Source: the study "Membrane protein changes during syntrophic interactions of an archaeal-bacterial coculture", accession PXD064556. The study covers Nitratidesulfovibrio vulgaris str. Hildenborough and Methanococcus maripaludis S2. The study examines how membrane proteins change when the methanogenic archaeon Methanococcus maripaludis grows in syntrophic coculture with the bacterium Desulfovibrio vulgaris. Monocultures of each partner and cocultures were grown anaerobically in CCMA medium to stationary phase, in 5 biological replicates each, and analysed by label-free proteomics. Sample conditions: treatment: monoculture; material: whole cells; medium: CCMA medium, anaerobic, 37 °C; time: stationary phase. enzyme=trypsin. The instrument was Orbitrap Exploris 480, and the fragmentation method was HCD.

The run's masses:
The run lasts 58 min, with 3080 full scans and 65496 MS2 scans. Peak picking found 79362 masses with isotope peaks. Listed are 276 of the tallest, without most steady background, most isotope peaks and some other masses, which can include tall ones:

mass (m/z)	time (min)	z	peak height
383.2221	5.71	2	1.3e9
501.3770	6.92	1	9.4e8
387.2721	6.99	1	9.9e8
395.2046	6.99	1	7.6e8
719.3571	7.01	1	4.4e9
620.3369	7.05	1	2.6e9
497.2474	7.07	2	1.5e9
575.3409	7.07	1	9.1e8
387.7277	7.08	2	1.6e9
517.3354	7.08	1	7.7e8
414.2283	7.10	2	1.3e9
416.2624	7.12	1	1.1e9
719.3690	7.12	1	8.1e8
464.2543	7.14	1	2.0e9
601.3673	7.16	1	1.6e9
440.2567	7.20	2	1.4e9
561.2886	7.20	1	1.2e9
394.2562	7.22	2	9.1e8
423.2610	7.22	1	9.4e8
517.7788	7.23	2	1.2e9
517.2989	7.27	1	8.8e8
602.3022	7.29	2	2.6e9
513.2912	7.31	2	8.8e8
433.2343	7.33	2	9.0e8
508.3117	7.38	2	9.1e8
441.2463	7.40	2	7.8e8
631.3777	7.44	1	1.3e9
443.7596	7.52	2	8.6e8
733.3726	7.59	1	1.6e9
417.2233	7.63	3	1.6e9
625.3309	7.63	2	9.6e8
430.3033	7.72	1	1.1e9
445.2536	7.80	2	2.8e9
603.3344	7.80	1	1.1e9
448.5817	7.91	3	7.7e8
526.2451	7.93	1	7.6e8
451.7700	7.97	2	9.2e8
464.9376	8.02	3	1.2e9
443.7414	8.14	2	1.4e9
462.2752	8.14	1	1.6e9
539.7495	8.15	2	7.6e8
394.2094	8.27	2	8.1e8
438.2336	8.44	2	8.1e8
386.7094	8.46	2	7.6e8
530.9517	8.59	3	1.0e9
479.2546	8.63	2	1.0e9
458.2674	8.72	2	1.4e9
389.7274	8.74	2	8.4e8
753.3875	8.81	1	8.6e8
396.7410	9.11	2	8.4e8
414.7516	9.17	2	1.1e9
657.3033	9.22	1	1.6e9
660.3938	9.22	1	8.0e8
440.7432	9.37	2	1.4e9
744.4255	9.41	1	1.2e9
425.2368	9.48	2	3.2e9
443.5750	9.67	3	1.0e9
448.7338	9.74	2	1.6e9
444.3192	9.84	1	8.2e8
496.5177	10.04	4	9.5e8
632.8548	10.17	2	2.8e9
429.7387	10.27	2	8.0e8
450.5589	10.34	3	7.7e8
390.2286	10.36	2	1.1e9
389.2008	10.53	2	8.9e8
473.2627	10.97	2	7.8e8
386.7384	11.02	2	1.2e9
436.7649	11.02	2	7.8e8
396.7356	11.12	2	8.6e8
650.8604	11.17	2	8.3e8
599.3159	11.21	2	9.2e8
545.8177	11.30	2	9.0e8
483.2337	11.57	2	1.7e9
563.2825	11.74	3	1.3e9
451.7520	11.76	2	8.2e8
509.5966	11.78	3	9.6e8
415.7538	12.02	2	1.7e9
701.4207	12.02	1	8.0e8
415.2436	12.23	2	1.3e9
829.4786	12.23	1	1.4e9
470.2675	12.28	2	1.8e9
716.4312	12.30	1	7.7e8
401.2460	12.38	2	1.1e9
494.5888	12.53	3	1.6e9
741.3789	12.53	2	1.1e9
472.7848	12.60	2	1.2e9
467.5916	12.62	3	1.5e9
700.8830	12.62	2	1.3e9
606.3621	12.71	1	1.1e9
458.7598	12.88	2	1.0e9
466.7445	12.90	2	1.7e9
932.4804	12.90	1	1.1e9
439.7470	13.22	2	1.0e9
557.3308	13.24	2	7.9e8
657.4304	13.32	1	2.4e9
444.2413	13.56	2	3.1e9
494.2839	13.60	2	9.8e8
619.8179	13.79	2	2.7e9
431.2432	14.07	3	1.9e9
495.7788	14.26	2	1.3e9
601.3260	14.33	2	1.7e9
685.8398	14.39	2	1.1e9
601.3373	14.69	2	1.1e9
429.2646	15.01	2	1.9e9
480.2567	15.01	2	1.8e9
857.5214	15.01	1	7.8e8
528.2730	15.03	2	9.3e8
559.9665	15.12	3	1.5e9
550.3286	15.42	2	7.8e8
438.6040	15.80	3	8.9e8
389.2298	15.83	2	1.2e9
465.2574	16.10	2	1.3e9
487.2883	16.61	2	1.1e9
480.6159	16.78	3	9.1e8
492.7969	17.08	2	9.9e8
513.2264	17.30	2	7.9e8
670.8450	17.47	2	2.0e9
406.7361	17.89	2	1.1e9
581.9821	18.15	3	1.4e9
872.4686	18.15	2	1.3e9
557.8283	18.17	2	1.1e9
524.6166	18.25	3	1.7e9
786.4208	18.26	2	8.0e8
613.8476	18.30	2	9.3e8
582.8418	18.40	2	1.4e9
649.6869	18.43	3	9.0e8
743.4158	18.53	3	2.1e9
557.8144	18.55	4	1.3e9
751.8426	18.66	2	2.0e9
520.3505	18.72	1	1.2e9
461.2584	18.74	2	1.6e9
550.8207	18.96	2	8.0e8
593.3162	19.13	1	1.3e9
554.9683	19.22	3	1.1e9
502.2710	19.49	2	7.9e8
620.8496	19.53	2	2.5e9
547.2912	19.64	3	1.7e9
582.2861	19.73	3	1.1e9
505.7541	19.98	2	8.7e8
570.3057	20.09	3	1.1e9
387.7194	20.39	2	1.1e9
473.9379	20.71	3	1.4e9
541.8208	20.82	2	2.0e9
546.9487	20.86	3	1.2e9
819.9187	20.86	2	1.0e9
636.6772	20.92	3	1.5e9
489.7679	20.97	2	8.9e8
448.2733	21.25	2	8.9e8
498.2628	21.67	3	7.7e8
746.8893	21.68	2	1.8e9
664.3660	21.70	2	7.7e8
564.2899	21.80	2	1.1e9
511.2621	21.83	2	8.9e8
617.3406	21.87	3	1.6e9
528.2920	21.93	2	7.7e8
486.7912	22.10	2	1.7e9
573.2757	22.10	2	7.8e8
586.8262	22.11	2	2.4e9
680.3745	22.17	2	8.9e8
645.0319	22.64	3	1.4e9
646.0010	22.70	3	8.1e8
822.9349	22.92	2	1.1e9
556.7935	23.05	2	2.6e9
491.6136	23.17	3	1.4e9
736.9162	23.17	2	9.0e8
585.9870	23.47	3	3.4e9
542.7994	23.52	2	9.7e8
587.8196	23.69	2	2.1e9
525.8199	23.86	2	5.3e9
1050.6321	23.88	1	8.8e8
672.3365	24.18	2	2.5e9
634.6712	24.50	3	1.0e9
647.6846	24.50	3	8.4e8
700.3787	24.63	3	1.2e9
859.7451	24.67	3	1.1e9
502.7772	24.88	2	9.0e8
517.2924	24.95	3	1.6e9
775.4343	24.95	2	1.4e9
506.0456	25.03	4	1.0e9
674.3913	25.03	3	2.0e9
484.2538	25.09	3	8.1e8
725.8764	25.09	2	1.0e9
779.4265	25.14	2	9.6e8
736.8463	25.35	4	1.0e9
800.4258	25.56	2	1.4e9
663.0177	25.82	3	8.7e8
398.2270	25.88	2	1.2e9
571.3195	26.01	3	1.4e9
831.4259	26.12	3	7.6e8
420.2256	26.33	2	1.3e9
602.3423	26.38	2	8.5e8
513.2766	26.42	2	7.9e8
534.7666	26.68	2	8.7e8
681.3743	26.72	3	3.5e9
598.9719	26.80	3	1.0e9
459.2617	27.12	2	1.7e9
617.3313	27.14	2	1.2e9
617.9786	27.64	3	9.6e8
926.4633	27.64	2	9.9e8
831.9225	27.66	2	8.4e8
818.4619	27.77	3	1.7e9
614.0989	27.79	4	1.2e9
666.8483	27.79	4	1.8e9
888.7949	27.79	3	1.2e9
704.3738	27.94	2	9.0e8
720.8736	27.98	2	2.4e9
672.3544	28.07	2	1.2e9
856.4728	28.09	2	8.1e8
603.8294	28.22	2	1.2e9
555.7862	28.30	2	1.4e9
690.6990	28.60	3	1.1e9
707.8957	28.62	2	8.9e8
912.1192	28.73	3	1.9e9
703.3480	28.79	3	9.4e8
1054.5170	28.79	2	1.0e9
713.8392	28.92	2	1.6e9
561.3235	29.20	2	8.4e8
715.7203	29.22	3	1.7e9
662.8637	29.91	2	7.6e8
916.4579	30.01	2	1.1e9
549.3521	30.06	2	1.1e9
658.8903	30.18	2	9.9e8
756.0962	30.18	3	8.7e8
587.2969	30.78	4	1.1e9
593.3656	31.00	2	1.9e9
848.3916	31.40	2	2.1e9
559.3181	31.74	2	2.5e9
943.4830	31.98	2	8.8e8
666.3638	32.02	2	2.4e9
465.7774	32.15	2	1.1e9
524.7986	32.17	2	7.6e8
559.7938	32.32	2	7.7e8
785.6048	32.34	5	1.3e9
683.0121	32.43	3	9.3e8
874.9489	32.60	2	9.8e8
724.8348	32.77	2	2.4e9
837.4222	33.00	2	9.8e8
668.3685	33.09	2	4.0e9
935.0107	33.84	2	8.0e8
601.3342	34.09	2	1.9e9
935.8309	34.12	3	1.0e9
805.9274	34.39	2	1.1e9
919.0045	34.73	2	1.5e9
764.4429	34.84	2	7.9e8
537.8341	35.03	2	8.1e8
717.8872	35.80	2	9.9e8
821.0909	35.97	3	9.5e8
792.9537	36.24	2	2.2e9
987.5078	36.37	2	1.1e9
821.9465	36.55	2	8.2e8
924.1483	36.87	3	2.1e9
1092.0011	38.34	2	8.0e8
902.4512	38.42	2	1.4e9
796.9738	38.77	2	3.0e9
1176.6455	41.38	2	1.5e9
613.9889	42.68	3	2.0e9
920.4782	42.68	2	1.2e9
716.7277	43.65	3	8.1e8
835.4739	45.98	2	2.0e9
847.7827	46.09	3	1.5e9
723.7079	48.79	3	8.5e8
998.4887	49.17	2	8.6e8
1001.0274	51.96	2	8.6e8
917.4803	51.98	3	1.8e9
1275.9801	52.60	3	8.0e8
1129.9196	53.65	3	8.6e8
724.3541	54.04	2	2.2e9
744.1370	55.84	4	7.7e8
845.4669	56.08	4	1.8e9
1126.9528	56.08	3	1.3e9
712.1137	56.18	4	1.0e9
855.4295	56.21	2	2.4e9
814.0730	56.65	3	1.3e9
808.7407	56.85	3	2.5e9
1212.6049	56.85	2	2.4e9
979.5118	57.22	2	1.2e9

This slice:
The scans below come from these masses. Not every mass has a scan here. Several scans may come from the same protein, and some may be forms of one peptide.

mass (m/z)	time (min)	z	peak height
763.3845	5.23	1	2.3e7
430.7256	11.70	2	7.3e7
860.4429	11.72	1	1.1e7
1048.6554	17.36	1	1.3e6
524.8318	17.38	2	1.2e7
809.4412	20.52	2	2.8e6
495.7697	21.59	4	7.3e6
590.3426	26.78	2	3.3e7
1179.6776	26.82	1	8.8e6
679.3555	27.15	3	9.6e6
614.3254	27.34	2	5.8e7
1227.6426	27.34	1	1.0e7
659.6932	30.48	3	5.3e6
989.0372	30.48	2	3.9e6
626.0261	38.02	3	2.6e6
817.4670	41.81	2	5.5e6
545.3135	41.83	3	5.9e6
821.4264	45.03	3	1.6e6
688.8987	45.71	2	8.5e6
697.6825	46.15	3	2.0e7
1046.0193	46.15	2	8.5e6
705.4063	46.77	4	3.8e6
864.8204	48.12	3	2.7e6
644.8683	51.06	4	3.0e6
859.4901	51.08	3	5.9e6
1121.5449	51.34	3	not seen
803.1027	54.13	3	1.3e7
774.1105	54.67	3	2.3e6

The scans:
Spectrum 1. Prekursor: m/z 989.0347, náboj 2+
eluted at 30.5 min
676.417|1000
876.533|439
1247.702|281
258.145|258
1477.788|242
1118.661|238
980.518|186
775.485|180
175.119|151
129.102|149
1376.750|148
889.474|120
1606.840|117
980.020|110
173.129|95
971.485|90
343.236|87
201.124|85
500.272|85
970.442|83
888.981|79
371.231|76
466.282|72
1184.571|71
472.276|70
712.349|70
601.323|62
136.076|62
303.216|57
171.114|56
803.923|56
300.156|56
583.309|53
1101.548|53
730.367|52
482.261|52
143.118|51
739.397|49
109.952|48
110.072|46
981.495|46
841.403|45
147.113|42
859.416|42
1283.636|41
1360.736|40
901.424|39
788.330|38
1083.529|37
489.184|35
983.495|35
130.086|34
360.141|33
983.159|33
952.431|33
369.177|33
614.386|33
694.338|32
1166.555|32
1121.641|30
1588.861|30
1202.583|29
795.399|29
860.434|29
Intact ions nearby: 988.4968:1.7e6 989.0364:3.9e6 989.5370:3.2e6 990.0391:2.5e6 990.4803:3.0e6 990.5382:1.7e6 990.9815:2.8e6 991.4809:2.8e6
Ion assignments: {"y_1 +R": 175.119, "y_2 +K": 303.216, "y_3 +Y": 466.282, "y_5 +PI": 676.417, "y_6 +V": 775.485, "y_7 +T": 876.533, "y_9 +EI": 1118.661, "y_10 +E": 1247.702, "y_11 +E": 1376.750, "y_12 +T": 1477.788, "y_12++": 739.397, "y_13 +E": 1606.840, "y_13++": 803.923, "y_15++ +GL": 888.981, "b_2 +SL": 201.124, "b_3 +G": 258.145, "b_4 +L": 371.231, "b_5 +E": 500.272, "b_6 +T": 601.323, "b_7 +E": 730.367, "b_8 +E": 859.416, "b_10 +EI": 1101.548, "b_11 +T": 1202.583, "y_13-NH3++": 795.399, "b_5-H2O": 482.261, "b_6-H2O": 583.309, "b_7-H2O": 712.349, "b_8-H2O": 841.403, "b_9-H2O": 970.442, "b_10-H2O": 1083.529, "b_11-H2O": 1184.571, "b_12-H2O": 1283.636, "a_2": 173.129, "a_4": 343.236, "a_5": 472.276, "parent-H2O++": 980.020, "parent-NH3++": 980.518, "int. LG-CO": 143.118, "int. LG": 171.114, "int. GLE": 300.156, "int. ETE": 360.141, "int. ETEE": 489.184, "immonium Y": 136.076}
Ranked matches: {"SLGLETEEEITVPIYKR": "99%"}
Protein: CBS domain-containing protein (MMP0052, Q6M165)

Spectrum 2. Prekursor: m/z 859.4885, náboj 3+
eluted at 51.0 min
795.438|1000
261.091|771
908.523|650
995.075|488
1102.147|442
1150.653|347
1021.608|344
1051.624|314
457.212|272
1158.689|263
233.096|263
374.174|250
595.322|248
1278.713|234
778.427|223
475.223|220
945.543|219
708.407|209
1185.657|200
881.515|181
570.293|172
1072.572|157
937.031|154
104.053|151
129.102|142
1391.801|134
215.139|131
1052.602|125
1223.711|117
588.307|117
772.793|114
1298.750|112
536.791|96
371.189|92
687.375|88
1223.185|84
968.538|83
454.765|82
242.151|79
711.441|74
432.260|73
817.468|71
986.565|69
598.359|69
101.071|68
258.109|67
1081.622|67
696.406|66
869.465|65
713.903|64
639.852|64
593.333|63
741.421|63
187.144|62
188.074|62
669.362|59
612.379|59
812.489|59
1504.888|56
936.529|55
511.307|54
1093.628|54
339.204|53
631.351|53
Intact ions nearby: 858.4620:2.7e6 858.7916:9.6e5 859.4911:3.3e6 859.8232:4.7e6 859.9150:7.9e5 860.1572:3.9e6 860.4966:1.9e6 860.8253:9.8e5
Ion assignments: {"y_3 +REK": 432.260, "y_4 +Y": 595.322, "y_5 +I": 708.407, "y_6 +S": 795.438, "y_7 +I": 908.523, "y_7++": 454.765, "y_8 +L": 1021.608, "y_8++": 511.307, "y_9 +E": 1150.653, "y_10 +Q": 1278.713, "y_10++": 639.852, "y_11 +L": 1391.801, "y_11++": 696.406, "y_12 +I": 1504.888, "y_13++ +E": 817.468, "y_14++ +K": 881.515, "y_15++ +Q": 945.543, "y_16++ +V": 995.075, "y_17++ +I": 1051.624, "y_18++ +T": 1102.147, "y_19++ +L": 1158.689, "y_19+++": 772.793, "b_2 +ME": 261.091, "b_3 +L": 374.174, "b_4 +T": 475.223, "b_5 +I": 588.307, "b_6 +V": 687.375, "b_9 +QKE": 1072.572, "b_9++": 536.791, "b_10 +I": 1185.657, "b_10++": 593.333, "b_11 +L": 1298.750, "b_12++ +Q": 713.903, "b_13++ +E": 778.427, "y_1-H2O": 129.102, "y_10-NH3++": 631.351, "y_15-H2O++": 936.529, "y_15-NH3++": 937.031, "y_16-NH3++": 986.565, "y_18-NH3++": 1093.628, "b_4-H2O": 457.212, "b_5-H2O": 570.293, "b_6-H2O": 669.362, "a_2": 233.096, "int. LT-CO": 187.144, "int. LT": 215.139, "int. LQ": 242.151, "int. QE": 258.109, "immonium Q": 101.071, "immonium M": 104.053}
Ranked matches: {"MELTIVQKEILQELISIYREK": "99%"}
Protein: CBS domain-containing protein (MMP0052, Q6M165)

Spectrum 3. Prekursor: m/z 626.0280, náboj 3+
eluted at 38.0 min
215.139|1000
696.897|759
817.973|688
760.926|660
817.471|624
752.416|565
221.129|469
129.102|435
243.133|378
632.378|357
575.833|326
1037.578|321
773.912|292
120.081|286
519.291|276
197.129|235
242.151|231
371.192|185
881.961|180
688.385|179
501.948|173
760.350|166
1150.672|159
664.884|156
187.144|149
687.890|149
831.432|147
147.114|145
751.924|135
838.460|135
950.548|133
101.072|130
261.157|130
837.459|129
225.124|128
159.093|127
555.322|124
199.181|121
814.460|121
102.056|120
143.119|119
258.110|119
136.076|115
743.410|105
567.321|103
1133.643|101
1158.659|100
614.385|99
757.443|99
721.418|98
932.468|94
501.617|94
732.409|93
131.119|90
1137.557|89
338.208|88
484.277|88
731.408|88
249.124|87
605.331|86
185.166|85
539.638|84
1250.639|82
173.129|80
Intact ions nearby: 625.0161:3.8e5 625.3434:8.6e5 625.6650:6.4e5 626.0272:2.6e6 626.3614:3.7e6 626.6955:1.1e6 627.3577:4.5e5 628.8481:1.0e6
Ion assignments: {"y_1 +K": 147.114, "y_2 +N": 261.157, "y_6": 837.459, "y_7 +I": 950.548, "y_8 +S": 1037.578, "y_8++": 519.291, "y_9 +I": 1150.672, "y_9++": 575.833, "y_10++ +L": 632.378, "y_11++ +E": 696.897, "y_12++ +Q": 760.926, "y_13++ +L": 817.471, "b_2 +EI": 243.133, "b_4 +LQ": 484.277, "y_1-H2O": 129.102, "y_9-NH3": 1133.643, "y_9-NH3++": 567.321, "y_11-H2O++": 687.890, "y_11-NH3++": 688.385, "y_12-H2O++": 751.924, "y_12-NH3++": 752.416, "b_2-H2O": 225.124, "b_3-H2O": 338.208, "a_1": 102.056, "a_2": 215.139, "int. LQ": 242.151, "int. QE": 258.110, "int. LQE": 371.192, "immonium Q": 101.072, "immonium Y": 136.076, "y_13++ isotope": 817.973, "y_6 isotope": 838.460}
Ranked matches: {"EILQELISIYREKNK": "99%"}
Protein: CBS domain-containing protein (MMP0052, Q6M165)

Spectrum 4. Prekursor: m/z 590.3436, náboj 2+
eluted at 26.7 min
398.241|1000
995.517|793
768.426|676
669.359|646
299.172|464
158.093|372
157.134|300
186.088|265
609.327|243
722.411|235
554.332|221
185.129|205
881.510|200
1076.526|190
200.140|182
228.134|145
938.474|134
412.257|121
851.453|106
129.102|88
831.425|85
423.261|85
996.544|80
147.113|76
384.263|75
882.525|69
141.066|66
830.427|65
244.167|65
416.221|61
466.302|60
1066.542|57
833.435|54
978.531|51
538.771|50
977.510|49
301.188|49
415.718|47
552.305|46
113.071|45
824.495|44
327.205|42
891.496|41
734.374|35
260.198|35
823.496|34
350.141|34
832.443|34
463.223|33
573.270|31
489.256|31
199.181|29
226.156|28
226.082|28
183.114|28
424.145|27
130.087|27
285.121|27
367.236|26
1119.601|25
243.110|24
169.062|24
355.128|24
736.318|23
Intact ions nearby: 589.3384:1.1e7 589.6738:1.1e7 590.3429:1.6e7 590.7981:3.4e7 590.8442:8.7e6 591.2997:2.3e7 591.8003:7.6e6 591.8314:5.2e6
Ion assignments: {"y_1 +K": 147.113, "y_2 +P": 244.167, "y_3 +G": 301.188, "y_4 +P": 398.241, "y_6 +GV": 554.332, "y_7 +D": 669.359, "y_8 +V": 768.426, "y_9 +L": 881.510, "b_2 +AL": 185.129, "b_3 +N": 299.172, "b_4 +L": 412.257, "y_1-H2O": 129.102, "y_1-NH3": 130.087, "y_2-H2O": 226.156, "y_10-NH3": 978.531, "b_6-NH3": 609.327, "a_2": 157.134, "a_4": 384.263, "int. LN-CO": 200.140, "int. LN": 228.134, "int. NLV": 327.205}
Ranked matches: {"ALNLVDGVPGPK": "99%"}
Protein: CBS domain-containing protein (MMP0052, Q6M165)

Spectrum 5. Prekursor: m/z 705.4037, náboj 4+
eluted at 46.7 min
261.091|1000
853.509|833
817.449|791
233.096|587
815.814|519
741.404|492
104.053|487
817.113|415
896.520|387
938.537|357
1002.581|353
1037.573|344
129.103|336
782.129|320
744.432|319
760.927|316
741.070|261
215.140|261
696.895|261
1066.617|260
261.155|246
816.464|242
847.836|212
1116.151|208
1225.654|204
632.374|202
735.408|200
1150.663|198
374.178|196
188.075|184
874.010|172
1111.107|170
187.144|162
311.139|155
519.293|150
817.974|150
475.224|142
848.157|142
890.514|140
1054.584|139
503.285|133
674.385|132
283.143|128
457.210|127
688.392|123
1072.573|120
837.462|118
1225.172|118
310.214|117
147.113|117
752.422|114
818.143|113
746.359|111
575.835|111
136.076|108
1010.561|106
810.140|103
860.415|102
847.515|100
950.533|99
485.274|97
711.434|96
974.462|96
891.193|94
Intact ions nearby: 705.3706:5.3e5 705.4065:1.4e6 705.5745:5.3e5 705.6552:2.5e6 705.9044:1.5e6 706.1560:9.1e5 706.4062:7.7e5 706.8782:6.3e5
Against scan 2, this peptide measures about 242.14 Da heavier. Shared peaks include scan 2's b_2, b_3, b_4 and b_9. Shifted by that mass, divided by the ion's charge: scan 2's y_4 to 837.462 (y_6 here), y_5 to 950.533 (y_7 here), y_6 to 1037.573 (y_8 here), y_7 to 1150.663 (y_9 here), y_7++ to 575.835 (y_9++ here).
Ion assignments: {"y_1 +K": 147.113, "y_2 +N": 261.155, "y_5 +REK": 674.385, "y_6 +Y": 837.462, "y_7 +I": 950.533, "y_8 +S": 1037.573, "y_8++": 519.293, "y_9 +I": 1150.663, "y_9++": 575.835, "y_10++ +L": 632.374, "y_11++ +E": 696.895, "y_12++ +Q": 760.927, "y_14++ +IL": 874.010, "y_15++ +E": 938.537, "y_16++ +K": 1002.581, "y_17++ +Q": 1066.617, "y_18++ +V": 1116.151, "y_18+++": 744.432, "y_19+++ +I": 782.129, "y_20+++ +T": 815.814, "y_21+++ +L": 853.509, "y_22+++ +E": 896.520, "b_2 +ME": 261.091, "b_3 +L": 374.178, "b_4 +T": 475.224, "b_9": 1072.573, "y_1-H2O": 129.103, "y_11-NH3++": 688.392, "y_12-NH3++": 752.422, "b_4-H2O": 457.210, "a_2": 233.096, "int. LT-CO": 187.144, "int. LT": 215.140, "int. VQKE": 485.274, "immonium M": 104.053, "immonium Y": 136.076}
Ranked matches: {"MELTIVQKEILQELISIYREKNK": "99%"}
Protein: CBS domain-containing protein (MMP0052, Q6M165)

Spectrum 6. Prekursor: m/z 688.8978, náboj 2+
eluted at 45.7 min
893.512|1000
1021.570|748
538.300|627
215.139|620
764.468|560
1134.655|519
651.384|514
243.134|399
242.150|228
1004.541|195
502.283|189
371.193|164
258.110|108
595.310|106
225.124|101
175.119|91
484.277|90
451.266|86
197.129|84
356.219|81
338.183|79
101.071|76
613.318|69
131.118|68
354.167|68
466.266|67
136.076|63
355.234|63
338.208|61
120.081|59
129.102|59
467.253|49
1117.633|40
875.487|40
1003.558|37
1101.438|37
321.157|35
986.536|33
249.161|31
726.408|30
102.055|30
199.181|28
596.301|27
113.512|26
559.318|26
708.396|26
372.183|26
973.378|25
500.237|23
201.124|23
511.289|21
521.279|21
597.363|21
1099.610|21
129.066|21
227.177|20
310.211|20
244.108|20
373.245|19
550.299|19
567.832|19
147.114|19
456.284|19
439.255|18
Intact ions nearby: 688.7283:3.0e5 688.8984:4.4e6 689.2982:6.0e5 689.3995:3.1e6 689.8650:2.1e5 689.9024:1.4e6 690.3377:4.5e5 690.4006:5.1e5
Compared with scan 3, the neutral mass is about 499.28 Da lighter. Shared peaks include scan 3's b_2 and b_4. Shifted by that mass, divided by the ion's charge: that scan's y_6 to 338.183 (y_2 here), y_7 to 451.266 (y_3 here), y_8 to 538.300 (y_4 here), y_9 to 651.384 (y_5 here), y_12++ to 511.289 (y_8++ here).
Ion assignments: {"y_1 +R": 175.119, "y_2 +Y": 338.183, "y_3 +I": 451.266, "y_4 +S": 538.300, "y_5 +I": 651.384, "y_6 +L": 764.468, "y_7 +E": 893.512, "y_8 +Q": 1021.570, "y_8++": 511.289, "y_9 +L": 1134.655, "y_9++": 567.832, "b_2 +EI": 243.134, "b_3 +L": 356.219, "b_4 +Q": 484.277, "b_5 +E": 613.318, "b_6 +L": 726.408, "y_2-NH3": 321.157, "y_8-H2O": 1003.558, "y_8-NH3": 1004.541, "y_8-H2O++": 502.283, "y_9-NH3": 1117.633, "y_9-NH3++": 559.318, "b_2-H2O": 225.124, "b_3-H2O": 338.208, "b_4-H2O": 466.266, "b_4-NH3": 467.253, "b_5-H2O": 595.310, "b_6-H2O": 708.396, "a_1": 102.055, "a_2": 215.139, "a_4": 456.284, "int. IL-CO": 199.181, "int. IS": 201.124, "int. IL": 227.177, "int. LQ": 242.150, "int. QE": 258.110, "int. ILQ": 355.234, "int. LQE": 371.193, "immonium Q": 101.071, "immonium Y": 136.076}
Ranked matches: {"EILQELISIYR": "99%"}
Protein: CBS domain-containing protein (MMP0052, Q6M165)

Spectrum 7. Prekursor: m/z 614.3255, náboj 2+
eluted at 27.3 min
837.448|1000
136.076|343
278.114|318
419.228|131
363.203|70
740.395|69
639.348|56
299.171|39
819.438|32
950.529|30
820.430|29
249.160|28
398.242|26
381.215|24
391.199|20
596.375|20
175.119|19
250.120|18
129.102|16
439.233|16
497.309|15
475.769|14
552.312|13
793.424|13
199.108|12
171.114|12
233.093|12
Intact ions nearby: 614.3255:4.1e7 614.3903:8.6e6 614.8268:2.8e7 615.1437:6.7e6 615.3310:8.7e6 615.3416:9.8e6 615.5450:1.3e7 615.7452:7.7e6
Ion assignments: {"y_1 +R": 175.119, "y_3 +TY": 439.233, "y_4 +L": 552.312, "y_5 +S": 639.348, "y_6 +T": 740.395, "y_7 +P": 837.448, "y_7++": 419.228, "y_8 +I": 950.529, "y_8++": 475.769, "b_3 +GGY": 278.114, "b_4 +I": 391.199, "y_7-H2O": 819.438, "y_7-NH3": 820.430, "a_3": 250.120, "a_4": 363.203, "int. PT-CO": 171.114, "int. PT": 199.108, "immonium Y": 136.076}
Ranked matches: {"GGYIPTSLTYR": "99%"}
Protein: CBS domain-containing protein (MMP0052, Q6M165)

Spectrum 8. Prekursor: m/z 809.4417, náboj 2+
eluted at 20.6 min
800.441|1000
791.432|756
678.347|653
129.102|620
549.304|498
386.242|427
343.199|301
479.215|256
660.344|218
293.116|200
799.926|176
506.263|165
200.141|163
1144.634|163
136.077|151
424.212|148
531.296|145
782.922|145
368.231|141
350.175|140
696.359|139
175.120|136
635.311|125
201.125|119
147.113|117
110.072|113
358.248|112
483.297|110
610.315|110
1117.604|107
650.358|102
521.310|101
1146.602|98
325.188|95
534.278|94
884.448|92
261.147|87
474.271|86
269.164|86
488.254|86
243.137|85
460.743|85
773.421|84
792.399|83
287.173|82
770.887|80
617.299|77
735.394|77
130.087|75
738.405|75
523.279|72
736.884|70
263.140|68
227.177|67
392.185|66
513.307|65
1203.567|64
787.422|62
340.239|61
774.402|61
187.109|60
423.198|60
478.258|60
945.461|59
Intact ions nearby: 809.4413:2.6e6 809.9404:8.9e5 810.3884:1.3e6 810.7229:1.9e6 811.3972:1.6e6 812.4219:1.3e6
Ion assignments: none made
Ranked matches: no peptide assigned

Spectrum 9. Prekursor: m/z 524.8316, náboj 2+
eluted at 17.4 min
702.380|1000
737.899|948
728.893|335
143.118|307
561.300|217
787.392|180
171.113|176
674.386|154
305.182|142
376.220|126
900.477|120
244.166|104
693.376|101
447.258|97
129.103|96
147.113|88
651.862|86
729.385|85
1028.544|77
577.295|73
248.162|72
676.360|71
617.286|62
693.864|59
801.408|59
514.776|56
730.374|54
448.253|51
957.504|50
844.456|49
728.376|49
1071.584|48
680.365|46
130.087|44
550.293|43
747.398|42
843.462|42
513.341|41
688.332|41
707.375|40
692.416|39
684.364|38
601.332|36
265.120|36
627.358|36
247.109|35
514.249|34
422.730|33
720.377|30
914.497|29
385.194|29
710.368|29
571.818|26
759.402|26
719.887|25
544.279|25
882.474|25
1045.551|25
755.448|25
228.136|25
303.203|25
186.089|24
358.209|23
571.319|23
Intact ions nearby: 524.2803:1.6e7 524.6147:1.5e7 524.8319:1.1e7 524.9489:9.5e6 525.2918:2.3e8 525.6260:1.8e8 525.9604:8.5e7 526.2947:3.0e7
Ion assignments: {"y_1 +K": 147.113, "y_2 +P": 244.166, "b_2 +AV": 171.113, "b_3 +G": 228.136, "b_7": 692.416, "y_1-H2O": 129.103, "y_1-NH3": 130.087, "a_2": 143.118}
Ranked matches: {"AVGHTLIIPK": "98%"}
Protein: HIT domain-containing protein (MMP0331, Q6M0E0)

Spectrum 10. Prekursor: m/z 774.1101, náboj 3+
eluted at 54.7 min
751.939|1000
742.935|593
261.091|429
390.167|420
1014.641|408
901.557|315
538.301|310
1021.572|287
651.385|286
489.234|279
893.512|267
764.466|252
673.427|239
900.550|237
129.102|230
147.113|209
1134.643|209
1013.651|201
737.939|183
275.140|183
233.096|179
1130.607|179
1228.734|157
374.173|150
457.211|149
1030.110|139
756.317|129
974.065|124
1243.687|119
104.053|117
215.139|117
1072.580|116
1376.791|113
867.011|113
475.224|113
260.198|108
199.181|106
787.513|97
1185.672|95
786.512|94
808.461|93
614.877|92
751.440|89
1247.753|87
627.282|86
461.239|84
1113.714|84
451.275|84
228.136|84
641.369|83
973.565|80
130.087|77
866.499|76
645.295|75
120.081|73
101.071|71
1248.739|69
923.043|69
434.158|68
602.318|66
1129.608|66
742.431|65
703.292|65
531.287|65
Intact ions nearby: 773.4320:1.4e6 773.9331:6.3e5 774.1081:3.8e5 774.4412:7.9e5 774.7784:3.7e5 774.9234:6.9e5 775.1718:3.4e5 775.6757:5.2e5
Ion assignments: {"y_3 +IYR": 451.275, "y_4 +S": 538.301, "y_5 +I": 651.385, "y_6 +L": 764.466, "y_7 +E": 893.512, "y_8 +Q": 1021.572, "y_9 +L": 1134.643, "y_10 +I": 1247.753, "y_11 +E": 1376.791, "y_14++ +VQK": 866.499, "y_15++ +I": 923.043, "y_16++ +T": 973.565, "y_17++ +L": 1030.110, "b_2 +ME": 261.091, "b_3 +L": 374.173, "b_4 +T": 475.224, "b_9": 1072.580, "b_10 +I": 1185.672, "y_13-NH3++": 808.461, "b_4-H2O": 457.211, "b_11-NH3++": 641.369, "a_2": 233.096, "immonium Q": 101.071, "immonium M": 104.053, "y_16++ isotope": 974.065}
Ranked matches: {"MELTIVQKEILQELISIYR as its M+1 isotope": "99%"}
Protein: CBS domain-containing protein (MMP0052, Q6M165)

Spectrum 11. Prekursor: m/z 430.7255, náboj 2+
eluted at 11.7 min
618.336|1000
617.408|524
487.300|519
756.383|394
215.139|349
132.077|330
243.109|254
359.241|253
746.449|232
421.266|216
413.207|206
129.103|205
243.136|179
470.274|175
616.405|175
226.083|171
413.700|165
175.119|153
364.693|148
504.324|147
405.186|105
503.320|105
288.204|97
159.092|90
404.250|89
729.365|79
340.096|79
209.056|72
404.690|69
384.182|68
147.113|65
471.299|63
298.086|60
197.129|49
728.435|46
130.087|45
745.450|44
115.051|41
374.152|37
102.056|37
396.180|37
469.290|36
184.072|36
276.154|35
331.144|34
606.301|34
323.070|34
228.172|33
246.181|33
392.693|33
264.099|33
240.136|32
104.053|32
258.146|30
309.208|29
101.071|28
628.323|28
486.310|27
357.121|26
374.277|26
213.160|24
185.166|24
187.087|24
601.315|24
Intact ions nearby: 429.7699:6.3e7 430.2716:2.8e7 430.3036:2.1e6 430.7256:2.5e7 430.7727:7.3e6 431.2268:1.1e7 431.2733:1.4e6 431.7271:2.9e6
Ion assignments: {"y_1 +R": 175.119, "y_2 +L": 288.204, "y_3 +A": 359.241, "y_4 +Q": 487.300, "y_5 +M": 618.336, "b_2 +NQ": 243.109, "b_3 +M": 374.152, "y_4-H2O": 469.290, "y_4-NH3": 470.274, "y_5-NH3": 601.315, "b_2-NH3": 226.083, "b_3-NH3": 357.121, "int. MQA": 331.144, "immonium Q": 101.071, "immonium M": 104.053}
Ranked matches: {"NQMQALR": "99%"}
Protein: CBS domain-containing protein (MMP0052, Q6M165)

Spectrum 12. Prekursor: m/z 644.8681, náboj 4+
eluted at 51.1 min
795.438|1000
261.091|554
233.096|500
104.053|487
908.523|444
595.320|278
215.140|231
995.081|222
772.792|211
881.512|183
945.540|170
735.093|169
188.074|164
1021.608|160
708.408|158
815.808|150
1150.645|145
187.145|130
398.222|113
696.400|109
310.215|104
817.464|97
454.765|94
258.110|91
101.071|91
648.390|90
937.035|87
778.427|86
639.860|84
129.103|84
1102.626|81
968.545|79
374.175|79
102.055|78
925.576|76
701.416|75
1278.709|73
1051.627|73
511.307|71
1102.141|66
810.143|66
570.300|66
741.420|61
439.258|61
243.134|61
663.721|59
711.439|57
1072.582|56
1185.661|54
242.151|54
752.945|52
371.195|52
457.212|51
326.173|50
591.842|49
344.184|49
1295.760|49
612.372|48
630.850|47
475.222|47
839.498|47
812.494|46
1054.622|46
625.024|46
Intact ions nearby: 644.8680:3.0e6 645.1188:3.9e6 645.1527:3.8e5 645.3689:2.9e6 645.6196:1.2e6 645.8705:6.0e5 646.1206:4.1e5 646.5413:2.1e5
The same neutral mass as scan 2, at another charge and at about the same time. Recurring here: scan 2's y_11++, y_13++, y_14++, y_15++, y_16++, y_17++, y_18++ and y_19+++.
Ion assignments: {"y_4": 595.320, "y_5 +I": 708.408, "y_6 +S": 795.438, "y_6++": 398.222, "y_7 +I": 908.523, "y_7++": 454.765, "y_8 +L": 1021.608, "y_8++": 511.307, "y_9 +E": 1150.645, "y_10 +Q": 1278.709, "y_10++": 639.860, "y_11++ +L": 696.400, "y_12++ +I": 752.945, "y_13++ +E": 817.464, "y_14++ +K": 881.512, "y_15++ +Q": 945.540, "y_16++ +V": 995.081, "y_16+++": 663.721, "y_17++ +I": 1051.627, "y_17+++": 701.416, "y_18++ +T": 1102.141, "y_18+++": 735.093, "y_19+++ +L": 772.792, "y_20+++ +E": 815.808, "b_2 +ME": 261.091, "b_3 +L": 374.175, "b_4 +T": 475.222, "b_9": 1072.582, "b_10 +I": 1185.661, "b_13++ +LQE": 778.427, "y_1-H2O": 129.103, "y_10-H2O++": 630.850, "y_15-NH3++": 937.035, "b_4-H2O": 457.212, "b_5-H2O": 570.300, "a_2": 233.096, "int. LT-CO": 187.145, "int. LT": 215.140, "int. LQ": 242.151, "int. EL": 243.134, "int. QE": 258.110, "int. ELT-H2O": 326.173, "int. ELT": 344.184, "int. LQE": 371.195, "immonium Q": 101.071, "immonium E": 102.055, "immonium M": 104.053}
Ranked matches: {"MELTIVQKEILQELISIYREK": "99%"}
Protein: CBS domain-containing protein (MMP0052, Q6M165)

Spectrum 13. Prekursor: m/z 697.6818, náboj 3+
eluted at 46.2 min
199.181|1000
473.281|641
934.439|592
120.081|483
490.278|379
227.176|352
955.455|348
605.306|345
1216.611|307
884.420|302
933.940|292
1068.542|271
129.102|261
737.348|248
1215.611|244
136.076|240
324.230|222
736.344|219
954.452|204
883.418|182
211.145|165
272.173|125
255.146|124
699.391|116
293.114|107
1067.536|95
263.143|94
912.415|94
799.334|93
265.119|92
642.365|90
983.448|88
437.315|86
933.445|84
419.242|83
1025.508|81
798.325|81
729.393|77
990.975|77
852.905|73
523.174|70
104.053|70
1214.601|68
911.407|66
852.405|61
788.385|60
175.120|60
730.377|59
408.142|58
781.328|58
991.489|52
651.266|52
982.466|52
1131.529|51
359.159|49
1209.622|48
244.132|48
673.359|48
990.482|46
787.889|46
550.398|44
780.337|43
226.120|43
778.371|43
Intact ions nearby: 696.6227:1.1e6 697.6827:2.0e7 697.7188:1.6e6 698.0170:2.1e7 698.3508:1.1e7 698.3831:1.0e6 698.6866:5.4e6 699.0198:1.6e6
Ion assignments: {"y_1 +R": 175.120, "y_2 +P": 272.173, "y_3 +F": 419.242, "y_4 +A": 490.278, "y_5 +D": 605.306, "y_6 +M": 736.344, "y_7 +F": 883.418, "y_8 +A": 954.452, "y_9 +L": 1067.536, "y_10 +F": 1214.601, "b_2 +II": 227.176, "y_2-NH3": 255.146, "y_13-NH3++": 778.371, "a_2": 199.181, "int. DDK": 359.159, "int. YED": 408.142, "immonium M": 104.053, "immonium F": 120.081, "immonium Y": 136.076}
Ranked matches: {"IIYEDDKFLAFMDAFPR": "99%"}
Protein: HIT domain-containing protein (MMP0331, Q6M0E0)

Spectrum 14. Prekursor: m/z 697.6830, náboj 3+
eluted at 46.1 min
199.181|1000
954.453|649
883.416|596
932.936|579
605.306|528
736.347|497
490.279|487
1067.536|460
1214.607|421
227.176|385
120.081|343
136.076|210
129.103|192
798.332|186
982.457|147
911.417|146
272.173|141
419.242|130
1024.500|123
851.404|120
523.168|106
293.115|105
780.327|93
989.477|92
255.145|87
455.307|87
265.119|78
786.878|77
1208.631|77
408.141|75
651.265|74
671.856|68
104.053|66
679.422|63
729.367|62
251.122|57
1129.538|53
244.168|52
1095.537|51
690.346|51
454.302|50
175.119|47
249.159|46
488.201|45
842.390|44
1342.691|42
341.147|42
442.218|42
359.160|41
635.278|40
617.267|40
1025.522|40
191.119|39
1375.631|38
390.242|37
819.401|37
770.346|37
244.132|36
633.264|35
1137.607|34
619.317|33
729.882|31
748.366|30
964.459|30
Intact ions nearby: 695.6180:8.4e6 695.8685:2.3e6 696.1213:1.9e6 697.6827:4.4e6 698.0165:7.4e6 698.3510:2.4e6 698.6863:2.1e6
The same precursor as scan 13 and at about the same time. Shared peaks include that scan's y_3, y_4, y_5, y_6, y_7, y_8, y_9 and y_10.
Ion assignments: {"y_1 +R": 175.119, "y_2 +P": 272.173, "y_3 +F": 419.242, "y_4 +A": 490.279, "y_5 +D": 605.306, "y_6 +M": 736.347, "y_7 +F": 883.416, "y_8 +A": 954.453, "y_9 +L": 1067.536, "y_10 +F": 1214.607, "y_11 +K": 1342.691, "y_11++": 671.856, "y_12++ +D": 729.367, "y_13++ +D": 786.878, "y_14++ +E": 851.404, "y_15++ +Y": 932.936, "y_16++ +I": 989.477, "b_2 +II": 227.176, "b_3 +Y": 390.242, "b_8": 1024.500, "b_10 +LA": 1208.631, "y_2-NH3": 255.145, "y_14-H2O++": 842.390, "a_2": 199.181, "int. DK": 244.132, "int. YE-CO": 265.119, "int. YE": 293.115, "int. DDK": 359.160, "int. YED": 408.141, "int. EDDK": 488.201, "int. YEDD": 523.168, "immonium M": 104.053, "immonium F": 120.081, "immonium Y": 136.076}
Ranked matches: {"IIYEDDKFLAFMDAFPR": "99%"}
Protein: HIT domain-containing protein (MMP0331, Q6M0E0)

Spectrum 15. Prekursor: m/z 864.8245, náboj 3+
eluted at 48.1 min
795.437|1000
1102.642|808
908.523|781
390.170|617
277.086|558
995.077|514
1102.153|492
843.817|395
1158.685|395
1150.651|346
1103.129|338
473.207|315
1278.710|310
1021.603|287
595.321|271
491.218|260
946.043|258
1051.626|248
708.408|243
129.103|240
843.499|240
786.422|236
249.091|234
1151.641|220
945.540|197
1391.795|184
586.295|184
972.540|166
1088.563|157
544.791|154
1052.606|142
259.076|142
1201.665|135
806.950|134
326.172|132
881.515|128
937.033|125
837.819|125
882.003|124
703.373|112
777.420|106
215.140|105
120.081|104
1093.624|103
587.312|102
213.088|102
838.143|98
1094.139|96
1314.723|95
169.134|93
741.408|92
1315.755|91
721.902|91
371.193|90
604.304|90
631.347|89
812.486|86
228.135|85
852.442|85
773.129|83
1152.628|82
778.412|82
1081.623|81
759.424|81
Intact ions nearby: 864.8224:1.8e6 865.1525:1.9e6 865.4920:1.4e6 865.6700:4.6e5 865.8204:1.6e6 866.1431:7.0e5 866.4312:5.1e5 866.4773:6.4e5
Against scan 2, the neutral mass is about 16.01 Da heavier. The peaks in common include scan 2's y_10, y_11, y_14++, y_15++, y_16++, y_17++, y_18++ and y_19++. Moved by the same mass, divided by the ion's charge: scan 2's b_5 to 604.304, b_6 to 703.373, b_9 to 1088.563, b_9++ to 544.791, b_10 to 1201.665.
Ion assignments: {"y_4": 595.321, "y_5 +I": 708.408, "y_6 +S": 795.437, "y_7 +I": 908.523, "y_8 +L": 1021.603, "y_9 +E": 1150.651, "y_10 +Q": 1278.710, "y_11 +L": 1391.795, "y_14++ +KEI": 881.515, "y_15++ +Q": 945.540, "y_16++ +V": 995.077, "y_17++ +I": 1051.626, "y_18++ +T": 1102.153, "y_19++ +L": 1158.685, "b_2 +M[Oxidation]E": 277.086, "b_3 +L": 390.170, "b_4 +T": 491.218, "b_5 +I": 604.304, "b_6 +V": 703.373, "b_9 +QKE": 1088.563, "b_9++": 544.791, "b_10 +I": 1201.665, "b_12++ +LQ": 721.902, "b_13++ +E": 786.422, "y_1-H2O": 129.103, "y_6-H2O": 777.420, "y_6-NH3": 778.412, "y_10-NH3++": 631.347, "y_15-NH3++": 937.033, "y_18-NH3++": 1093.624, "b_2-CH4SO": 213.088, "b_2-H2O": 259.076, "b_3-CH4SO": 326.172, "b_4-H2O": 473.207, "b_5-H2O": 586.295, "a_2": 249.091, "int. LT": 215.140, "int. VQ": 228.135, "int. LQE": 371.193, "y_15++ isotope": 946.043}
Ranked matches: {"M[Oxidation]ELTIVQKEILQELISIYREK": "90%"}
Protein: CBS domain-containing protein (MMP0052, Q6M165)

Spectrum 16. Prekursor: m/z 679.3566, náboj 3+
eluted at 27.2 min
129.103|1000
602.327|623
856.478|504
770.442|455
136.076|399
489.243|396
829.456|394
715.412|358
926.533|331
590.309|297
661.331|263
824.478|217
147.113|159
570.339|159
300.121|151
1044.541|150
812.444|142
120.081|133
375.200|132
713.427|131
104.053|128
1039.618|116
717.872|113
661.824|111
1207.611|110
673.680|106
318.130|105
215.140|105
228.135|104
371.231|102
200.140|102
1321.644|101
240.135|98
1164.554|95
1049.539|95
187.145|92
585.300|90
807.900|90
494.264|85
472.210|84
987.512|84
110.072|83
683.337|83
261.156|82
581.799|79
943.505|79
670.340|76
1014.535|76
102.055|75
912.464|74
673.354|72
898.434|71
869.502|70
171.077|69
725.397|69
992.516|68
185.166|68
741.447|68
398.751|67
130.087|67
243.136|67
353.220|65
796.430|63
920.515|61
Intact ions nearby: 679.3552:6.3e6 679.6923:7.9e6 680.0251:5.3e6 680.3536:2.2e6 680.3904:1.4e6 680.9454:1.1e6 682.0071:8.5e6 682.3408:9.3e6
Ion assignments: {"y_1 +K": 147.113, "y_2 +N": 261.156, "y_3 +N": 375.200, "y_4 +N": 489.243, "y_5 +L": 602.327, "y_6 +L": 715.412, "y_7 +N": 829.456, "y_8 +Y": 992.516, "y_9 +G": 1049.539, "y_10 +D": 1164.554, "b_3 +KLE": 371.231, "b_6 +KLE": 741.447, "b_8 +MD": 987.512, "b_8++": 494.264, "b_9 +G": 1044.541, "b_10 +Y": 1207.611, "b_11 +N": 1321.644, "b_11++": 661.331, "b_12++ +L": 717.872, "y_1-H2O": 129.103, "y_1-NH3": 130.087, "y_4-NH3": 472.210, "y_5-NH3": 585.300, "b_3-H2O": 353.220, "parent-H2O+++": 673.354, "parent-NH3+++": 673.680, "int. NL-CO": 200.140, "int. LE-CO": 215.140, "int. NL": 228.135, "int. LE": 243.136, "immonium E": 102.055, "immonium M": 104.053, "immonium Y": 136.076}
Ranked matches: {"KLEKLEMDGYNLLNNNK": "99%"}
Protein: HIT domain-containing protein (MMP0331, Q6M0E0)
Probable co-eluting peptide: TSELGVGPVDAALK (2+, m/z 678.88): b_3 318.130, y_8 770.442, y_10 926.533, y_11 1039.618

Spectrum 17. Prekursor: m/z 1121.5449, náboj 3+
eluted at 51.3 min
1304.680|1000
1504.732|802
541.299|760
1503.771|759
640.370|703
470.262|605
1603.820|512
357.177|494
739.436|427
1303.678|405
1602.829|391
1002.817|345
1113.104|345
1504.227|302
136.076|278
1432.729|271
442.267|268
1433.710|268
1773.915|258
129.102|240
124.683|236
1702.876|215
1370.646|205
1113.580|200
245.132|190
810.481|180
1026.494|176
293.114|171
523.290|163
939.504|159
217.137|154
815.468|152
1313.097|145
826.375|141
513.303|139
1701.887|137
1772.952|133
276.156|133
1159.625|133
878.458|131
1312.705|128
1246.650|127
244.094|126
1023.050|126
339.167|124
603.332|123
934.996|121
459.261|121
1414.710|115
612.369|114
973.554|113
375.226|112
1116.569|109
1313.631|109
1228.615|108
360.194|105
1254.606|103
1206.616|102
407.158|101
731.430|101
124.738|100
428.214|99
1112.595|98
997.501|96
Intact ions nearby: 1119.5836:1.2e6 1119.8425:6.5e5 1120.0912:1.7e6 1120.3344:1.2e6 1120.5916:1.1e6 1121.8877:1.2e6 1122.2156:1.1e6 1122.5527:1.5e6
Ion assignments: {"y_6": 826.375, "y_8 +SI": 1026.494, "y_10 +LD": 1254.606, "b_2 +YE": 293.114, "b_3 +N": 407.158, "b_17++": 997.501, "y_21-H2O++": 1246.650, "immonium Y": 136.076}
Ranked matches: {"YENEGYPVYVLKDPINVDLDSIYDRIME": "60%", "another sequence or form": "40%"}
Protein: HIT domain-containing protein (MMP0331, Q6M0E0), if the peptide is right

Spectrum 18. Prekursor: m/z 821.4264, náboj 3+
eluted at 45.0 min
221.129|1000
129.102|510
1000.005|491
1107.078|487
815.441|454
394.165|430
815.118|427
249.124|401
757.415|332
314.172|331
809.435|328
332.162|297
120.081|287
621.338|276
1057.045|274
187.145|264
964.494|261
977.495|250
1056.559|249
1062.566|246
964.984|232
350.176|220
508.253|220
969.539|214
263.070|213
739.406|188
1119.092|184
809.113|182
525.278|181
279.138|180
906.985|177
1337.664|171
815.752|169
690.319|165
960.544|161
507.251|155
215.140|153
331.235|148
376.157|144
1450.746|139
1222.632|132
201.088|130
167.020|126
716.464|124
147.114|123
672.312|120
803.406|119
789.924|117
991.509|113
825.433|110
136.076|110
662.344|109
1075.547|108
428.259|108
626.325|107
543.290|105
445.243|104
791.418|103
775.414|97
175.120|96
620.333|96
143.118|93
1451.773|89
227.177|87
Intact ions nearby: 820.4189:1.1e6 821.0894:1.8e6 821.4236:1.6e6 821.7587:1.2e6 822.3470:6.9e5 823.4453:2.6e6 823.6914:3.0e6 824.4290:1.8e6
Ion assignments: none made
Ranked matches: unidentified
A peptide near this m/z would explain some peaks: TFTIADYAKLDFDEDSGKIALK (3+, m/z 821.09): y_1 147.114, b_2 249.124, y_3 331.235, y_7 716.464, y_11 1222.632, y_12 1337.664, y_13 1450.746

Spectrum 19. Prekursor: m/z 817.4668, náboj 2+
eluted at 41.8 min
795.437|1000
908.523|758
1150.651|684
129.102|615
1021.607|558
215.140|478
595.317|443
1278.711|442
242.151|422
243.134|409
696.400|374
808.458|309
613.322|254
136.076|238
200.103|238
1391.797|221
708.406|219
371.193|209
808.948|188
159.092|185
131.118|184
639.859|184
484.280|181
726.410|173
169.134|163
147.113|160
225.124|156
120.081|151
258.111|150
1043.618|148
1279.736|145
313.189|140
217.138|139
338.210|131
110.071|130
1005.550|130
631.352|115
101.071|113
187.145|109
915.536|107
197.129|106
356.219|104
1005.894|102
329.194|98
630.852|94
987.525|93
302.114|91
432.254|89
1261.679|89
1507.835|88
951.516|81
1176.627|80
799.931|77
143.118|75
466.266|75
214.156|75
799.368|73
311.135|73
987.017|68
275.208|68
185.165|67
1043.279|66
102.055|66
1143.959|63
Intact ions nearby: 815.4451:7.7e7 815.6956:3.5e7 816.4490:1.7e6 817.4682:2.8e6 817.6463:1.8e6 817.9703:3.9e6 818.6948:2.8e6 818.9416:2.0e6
Against scan 3, the neutral mass is about 242.14 Da lighter. Shared peaks include scan 3's b_2, b_4 and y_1. Moved by the same mass, divided by the ion's charge: that scan's y_6 to 595.317 (y_4 here), y_7 to 708.406 (y_5 here), y_8 to 795.437 (y_6 here), y_9 to 908.523 (y_7 here), y_12++ to 639.859 (y_10++ here).
Ion assignments: {"y_1 +K": 147.113, "y_3 +RE": 432.254, "y_4 +Y": 595.317, "y_5 +I": 708.406, "y_6 +S": 795.437, "y_7 +I": 908.523, "y_8 +L": 1021.607, "y_9 +E": 1150.651, "y_10 +Q": 1278.711, "y_10++": 639.859, "y_11 +L": 1391.797, "y_11++": 696.400, "b_2 +EI": 243.134, "b_3 +L": 356.219, "b_4 +Q": 484.280, "b_5 +E": 613.322, "b_6 +L": 726.410, "y_1-H2O": 129.102, "y_10-NH3": 1261.679, "y_10-H2O++": 630.852, "y_10-NH3++": 631.352, "b_2-H2O": 225.124, "b_3-H2O": 338.210, "b_4-H2O": 466.266, "a_1": 102.055, "a_2": 215.140, "parent-H2O++": 808.458, "parent-NH3++": 808.948, "int. LQ-CO": 214.156, "int. LQ": 242.151, "int. QE": 258.111, "int. LQE": 371.193, "immonium Q": 101.071, "immonium Y": 136.076}
Ranked matches: {"EILQELISIYREK": "99%"}
Protein: CBS domain-containing protein (MMP0052, Q6M165)

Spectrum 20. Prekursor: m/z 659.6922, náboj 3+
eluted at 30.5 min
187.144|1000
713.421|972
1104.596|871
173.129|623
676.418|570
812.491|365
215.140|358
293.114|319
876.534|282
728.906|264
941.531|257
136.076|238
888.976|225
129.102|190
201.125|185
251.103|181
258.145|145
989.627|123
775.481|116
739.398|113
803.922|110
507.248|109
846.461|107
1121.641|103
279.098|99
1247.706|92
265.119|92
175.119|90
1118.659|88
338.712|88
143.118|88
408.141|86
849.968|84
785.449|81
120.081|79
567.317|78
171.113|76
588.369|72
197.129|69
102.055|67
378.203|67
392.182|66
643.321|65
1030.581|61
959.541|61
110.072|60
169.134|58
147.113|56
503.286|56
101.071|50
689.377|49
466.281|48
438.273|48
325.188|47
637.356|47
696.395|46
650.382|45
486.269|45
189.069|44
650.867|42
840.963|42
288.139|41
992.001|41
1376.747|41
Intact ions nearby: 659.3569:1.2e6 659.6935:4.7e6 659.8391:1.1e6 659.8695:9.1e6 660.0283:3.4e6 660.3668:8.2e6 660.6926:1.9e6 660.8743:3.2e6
Same neutral mass as scan 1, at another charge and at about the same time. Shared peaks include scan 1's y_6, y_7, y_9, y_10, y_11, y_12++, y_13++ and y_15++.
Ion assignments: {"y_1 +R": 175.119, "y_3 +YK": 466.281, "y_5 +PI": 676.418, "y_5++": 338.712, "y_6 +V": 775.481, "y_7 +T": 876.534, "y_8 +I": 989.627, "y_9 +E": 1118.659, "y_10 +E": 1247.706, "y_11 +E": 1376.747, "y_12++ +T": 739.398, "y_13++ +E": 803.922, "y_15++ +GL": 888.976, "b_2 +SL": 201.125, "b_3 +G": 258.145, "a_2": 173.129, "immonium E": 102.055, "immonium Y": 136.076}
Ranked matches: {"SLGLETEEEITVPIYKR": "99%"}
Protein: CBS domain-containing protein (MMP0052, Q6M165)
Probable co-eluting peptide: TIYEVPLNLEK (2+, m/z 659.87): y_1 147.113, b_2 215.140, b_3 378.203, y_4 503.286, b_4 507.248, y_6 713.421, y_7 812.491, y_8 941.531, y_9 1104.596

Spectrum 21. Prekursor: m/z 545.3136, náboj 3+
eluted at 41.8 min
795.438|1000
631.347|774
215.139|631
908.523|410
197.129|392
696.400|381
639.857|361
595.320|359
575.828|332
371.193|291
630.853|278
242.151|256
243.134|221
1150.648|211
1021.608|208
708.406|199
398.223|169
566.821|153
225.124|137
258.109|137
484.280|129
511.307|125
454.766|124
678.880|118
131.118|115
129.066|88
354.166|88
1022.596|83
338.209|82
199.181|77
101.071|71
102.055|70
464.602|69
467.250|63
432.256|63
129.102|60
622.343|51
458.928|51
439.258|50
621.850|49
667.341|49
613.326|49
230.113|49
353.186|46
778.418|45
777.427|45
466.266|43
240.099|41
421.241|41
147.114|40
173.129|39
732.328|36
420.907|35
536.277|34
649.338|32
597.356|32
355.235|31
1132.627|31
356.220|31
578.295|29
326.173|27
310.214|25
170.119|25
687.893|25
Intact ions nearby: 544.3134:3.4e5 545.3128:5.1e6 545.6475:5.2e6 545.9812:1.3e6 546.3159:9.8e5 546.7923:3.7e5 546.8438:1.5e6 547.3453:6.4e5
The same neutral mass as scan 19, at another charge and at about the same time. Shared peaks include that scan's y_4, y_5, y_6, y_7, y_8, y_9, y_10++ and y_11++.
Ion assignments: {"y_1 +K": 147.114, "y_3 +RE": 432.256, "y_4 +Y": 595.320, "y_5 +I": 708.406, "y_6 +S": 795.438, "y_6++": 398.223, "y_7 +I": 908.523, "y_7++": 454.766, "y_8 +L": 1021.608, "y_8++": 511.307, "y_9 +E": 1150.648, "y_9++": 575.828, "y_10++ +Q": 639.857, "y_11++ +L": 696.400, "y_11+++": 464.602, "b_2 +EI": 243.134, "b_3 +L": 356.220, "b_4 +Q": 484.280, "b_5 +E": 613.326, "y_1-H2O": 129.102, "y_4-NH3": 578.295, "y_6-H2O": 777.427, "y_6-NH3": 778.418, "y_9-H2O++": 566.821, "y_10-H2O++": 630.853, "y_10-NH3++": 631.347, "y_11-NH3++": 687.893, "b_2-H2O": 225.124, "b_3-H2O": 338.209, "b_4-H2O": 466.266, "b_4-NH3": 467.250, "a_1": 102.055, "a_2": 215.139, "int. QE-CO": 230.113, "int. QE-H2O": 240.099, "int. LQ": 242.151, "int. QE": 258.109, "int. LQE-H2O": 353.186, "int. ILQ": 355.235, "int. LQE": 371.193, "immonium Q": 101.071}
Ranked matches: {"EILQELISIYREK": "99%"}
Protein: CBS domain-containing protein (MMP0052, Q6M165)

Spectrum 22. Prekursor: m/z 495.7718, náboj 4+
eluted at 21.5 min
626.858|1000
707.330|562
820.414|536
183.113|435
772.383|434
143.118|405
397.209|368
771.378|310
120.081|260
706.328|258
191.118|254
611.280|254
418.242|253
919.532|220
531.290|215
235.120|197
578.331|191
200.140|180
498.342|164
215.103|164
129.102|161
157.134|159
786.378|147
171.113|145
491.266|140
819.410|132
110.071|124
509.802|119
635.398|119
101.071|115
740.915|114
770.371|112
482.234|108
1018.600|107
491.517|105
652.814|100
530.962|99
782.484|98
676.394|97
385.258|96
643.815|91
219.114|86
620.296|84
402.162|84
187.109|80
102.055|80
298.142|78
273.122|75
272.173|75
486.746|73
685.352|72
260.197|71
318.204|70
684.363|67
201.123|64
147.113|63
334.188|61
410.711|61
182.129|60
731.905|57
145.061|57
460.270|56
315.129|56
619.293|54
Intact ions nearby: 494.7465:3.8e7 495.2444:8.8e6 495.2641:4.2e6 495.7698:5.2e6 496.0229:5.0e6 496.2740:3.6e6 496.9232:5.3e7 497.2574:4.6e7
Ion assignments: {"y_2 +PR": 272.173, "y_3 +I": 385.258, "y_4 +I": 498.342, "y_5 +H": 635.398, "y_5++": 318.204, "y_7 +HF": 919.532, "y_7++": 460.270, "y_8 +V": 1018.600, "y_8++": 509.802, "y_9++ +H": 578.331, "y_10++ +P": 626.858, "y_10+++": 418.242, "y_11++ +V": 676.394, "y_12++ +E": 740.915, "y_12-H2O++": 731.905, "b_3-NH3": 298.142, "b_5-H2O": 482.234, "b_6-H2O": 611.280, "a_1": 101.071, "a_2": 200.140, "parent-H2O++++": 491.266, "parent-NH3++++": 491.517, "int. SGQ": 273.122, "int. GQE": 315.129, "int. VPH": 334.188, "int. SGQE": 402.162, "immonium E": 102.055, "immonium H": 110.071, "immonium F": 120.081}
Ranked matches: {"QVSGQEVPHVHFHIIPR": "99%"}
Protein: HIT domain-containing protein (MMP0331, Q6M0E0)

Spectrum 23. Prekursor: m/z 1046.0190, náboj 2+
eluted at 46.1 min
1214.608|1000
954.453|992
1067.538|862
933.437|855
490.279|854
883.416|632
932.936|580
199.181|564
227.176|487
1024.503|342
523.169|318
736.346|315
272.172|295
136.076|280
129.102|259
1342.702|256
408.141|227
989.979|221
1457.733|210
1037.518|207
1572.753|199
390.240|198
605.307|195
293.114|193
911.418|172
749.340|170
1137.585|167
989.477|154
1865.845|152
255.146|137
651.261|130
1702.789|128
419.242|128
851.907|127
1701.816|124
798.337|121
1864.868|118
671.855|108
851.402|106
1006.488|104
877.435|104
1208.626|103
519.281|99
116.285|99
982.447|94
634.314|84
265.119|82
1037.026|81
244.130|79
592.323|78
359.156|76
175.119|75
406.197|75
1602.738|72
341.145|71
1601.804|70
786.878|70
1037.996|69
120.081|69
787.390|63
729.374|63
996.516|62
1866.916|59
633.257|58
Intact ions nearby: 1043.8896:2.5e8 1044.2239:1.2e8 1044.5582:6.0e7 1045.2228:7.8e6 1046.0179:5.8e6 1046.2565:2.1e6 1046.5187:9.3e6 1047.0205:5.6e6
The same neutral mass as scan 13, in a different charge state and at about the same time. Shared peaks include scan 13's y_3, y_4, y_5, y_6, y_7, y_8, y_9 and y_10.
Ion assignments: {"y_1 +R": 175.119, "y_2 +P": 272.172, "y_3 +F": 419.242, "y_4 +A": 490.279, "y_5 +D": 605.307, "y_6 +M": 736.346, "y_7 +F": 883.416, "y_8 +A": 954.453, "y_9 +L": 1067.538, "y_10 +F": 1214.608, "y_11 +K": 1342.702, "y_11++": 671.855, "y_12 +D": 1457.733, "y_12++": 729.374, "y_13 +D": 1572.753, "y_13++": 786.878, "y_14 +E": 1701.816, "y_14++": 851.402, "y_15 +Y": 1864.868, "y_15++": 932.936, "y_16++ +I": 989.477, "b_2 +II": 227.176, "b_3 +Y": 390.240, "b_4 +E": 519.281, "b_5 +D": 634.314, "b_6 +D": 749.340, "b_7 +K": 877.435, "b_8 +F": 1024.503, "b_9 +L": 1137.585, "b_10 +A": 1208.626, "y_2-NH3": 255.146, "b_8-H2O": 1006.488, "a_2": 199.181, "parent-H2O++": 1037.026, "parent-NH3++": 1037.518, "int. DK": 244.130, "int. YE-CO": 265.119, "int. YE": 293.114, "int. DDK": 359.156, "int. IYE": 406.197, "int. YED": 408.141, "int. YEDD": 523.169, "immonium F": 120.081, "immonium Y": 136.076, "y_14++ isotope": 851.907, "y_15++ isotope": 933.437, "y_16++ isotope": 989.979}
Ranked matches: {"IIYEDDKFLAFMDAFPR": "99%"}
Protein: HIT domain-containing protein (MMP0331, Q6M0E0)

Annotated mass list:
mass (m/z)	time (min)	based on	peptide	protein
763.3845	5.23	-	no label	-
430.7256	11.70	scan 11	NQMQALR	CBS domain-containing protein (Q6M165)
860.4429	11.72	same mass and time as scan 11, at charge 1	NQMQALR	CBS domain-containing protein (Q6M165)
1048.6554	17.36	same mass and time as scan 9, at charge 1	AVGHTLIIPK	HIT domain-containing protein (Q6M0E0)
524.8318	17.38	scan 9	AVGHTLIIPK	HIT domain-containing protein (Q6M0E0)
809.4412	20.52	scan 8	no label	-
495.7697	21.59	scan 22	QVSGQEVPHVHFHIIPR	HIT domain-containing protein (Q6M0E0)
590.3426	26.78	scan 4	ALNLVDGVPGPK	CBS domain-containing protein (Q6M165)
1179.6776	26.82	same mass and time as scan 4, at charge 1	ALNLVDGVPGPK	CBS domain-containing protein (Q6M165)
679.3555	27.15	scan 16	KLEKLEMDGYNLLNNNK	HIT domain-containing protein (Q6M0E0)
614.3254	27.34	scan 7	GGYIPTSLTYR	CBS domain-containing protein (Q6M165)
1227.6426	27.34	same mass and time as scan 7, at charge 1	GGYIPTSLTYR	CBS domain-containing protein (Q6M165)
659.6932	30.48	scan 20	SLGLETEEEITVPIYKR	CBS domain-containing protein (Q6M165)
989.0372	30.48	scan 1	SLGLETEEEITVPIYKR	CBS domain-containing protein (Q6M165)
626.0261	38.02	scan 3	EILQELISIYREKNK	CBS domain-containing protein (Q6M165)
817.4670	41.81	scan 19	EILQELISIYREK	CBS domain-containing protein (Q6M165)
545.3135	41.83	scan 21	EILQELISIYREK	CBS domain-containing protein (Q6M165)
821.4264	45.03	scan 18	no label	-
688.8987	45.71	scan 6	EILQELISIYR	CBS domain-containing protein (Q6M165)
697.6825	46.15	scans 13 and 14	IIYEDDKFLAFMDAFPR	HIT domain-containing protein (Q6M0E0)
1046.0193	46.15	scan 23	IIYEDDKFLAFMDAFPR	HIT domain-containing protein (Q6M0E0)
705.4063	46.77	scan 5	MELTIVQKEILQELISIYREKNK	CBS domain-containing protein (Q6M165)
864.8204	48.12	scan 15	M[Oxidation]ELTIVQKEILQELISIYREK	CBS domain-containing protein (Q6M165)
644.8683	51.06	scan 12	MELTIVQKEILQELISIYREK	CBS domain-containing protein (Q6M165)
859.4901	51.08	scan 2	MELTIVQKEILQELISIYREK	CBS domain-containing protein (Q6M165)
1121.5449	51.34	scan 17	YENEGYPVYVLKDPINVDLDSIYDRIME (uncertain)	HIT domain-containing protein (Q6M0E0), if the peptide is right
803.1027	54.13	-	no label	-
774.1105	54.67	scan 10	MELTIVQKEILQELISIYR as its M+1 isotope	CBS domain-containing protein (Q6M165)

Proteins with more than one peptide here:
- Scans 1, 2, 3, 4, 5, 6, 7, 10, 11, 12, 15, 19, 20 and 21: 10 peptides of CBS domain-containing protein (MMP0052, Q6M165). These scans cover residues 1-23 and 43-89 of its 303 residues.
- Scans 9, 13, 14, 16, 22 and 23: 4 peptides of HIT domain-containing protein (MMP0331, Q6M0E0). These scans cover residues 16-42 and 69-102 of its 130 residues. Scan 17 may belong here too.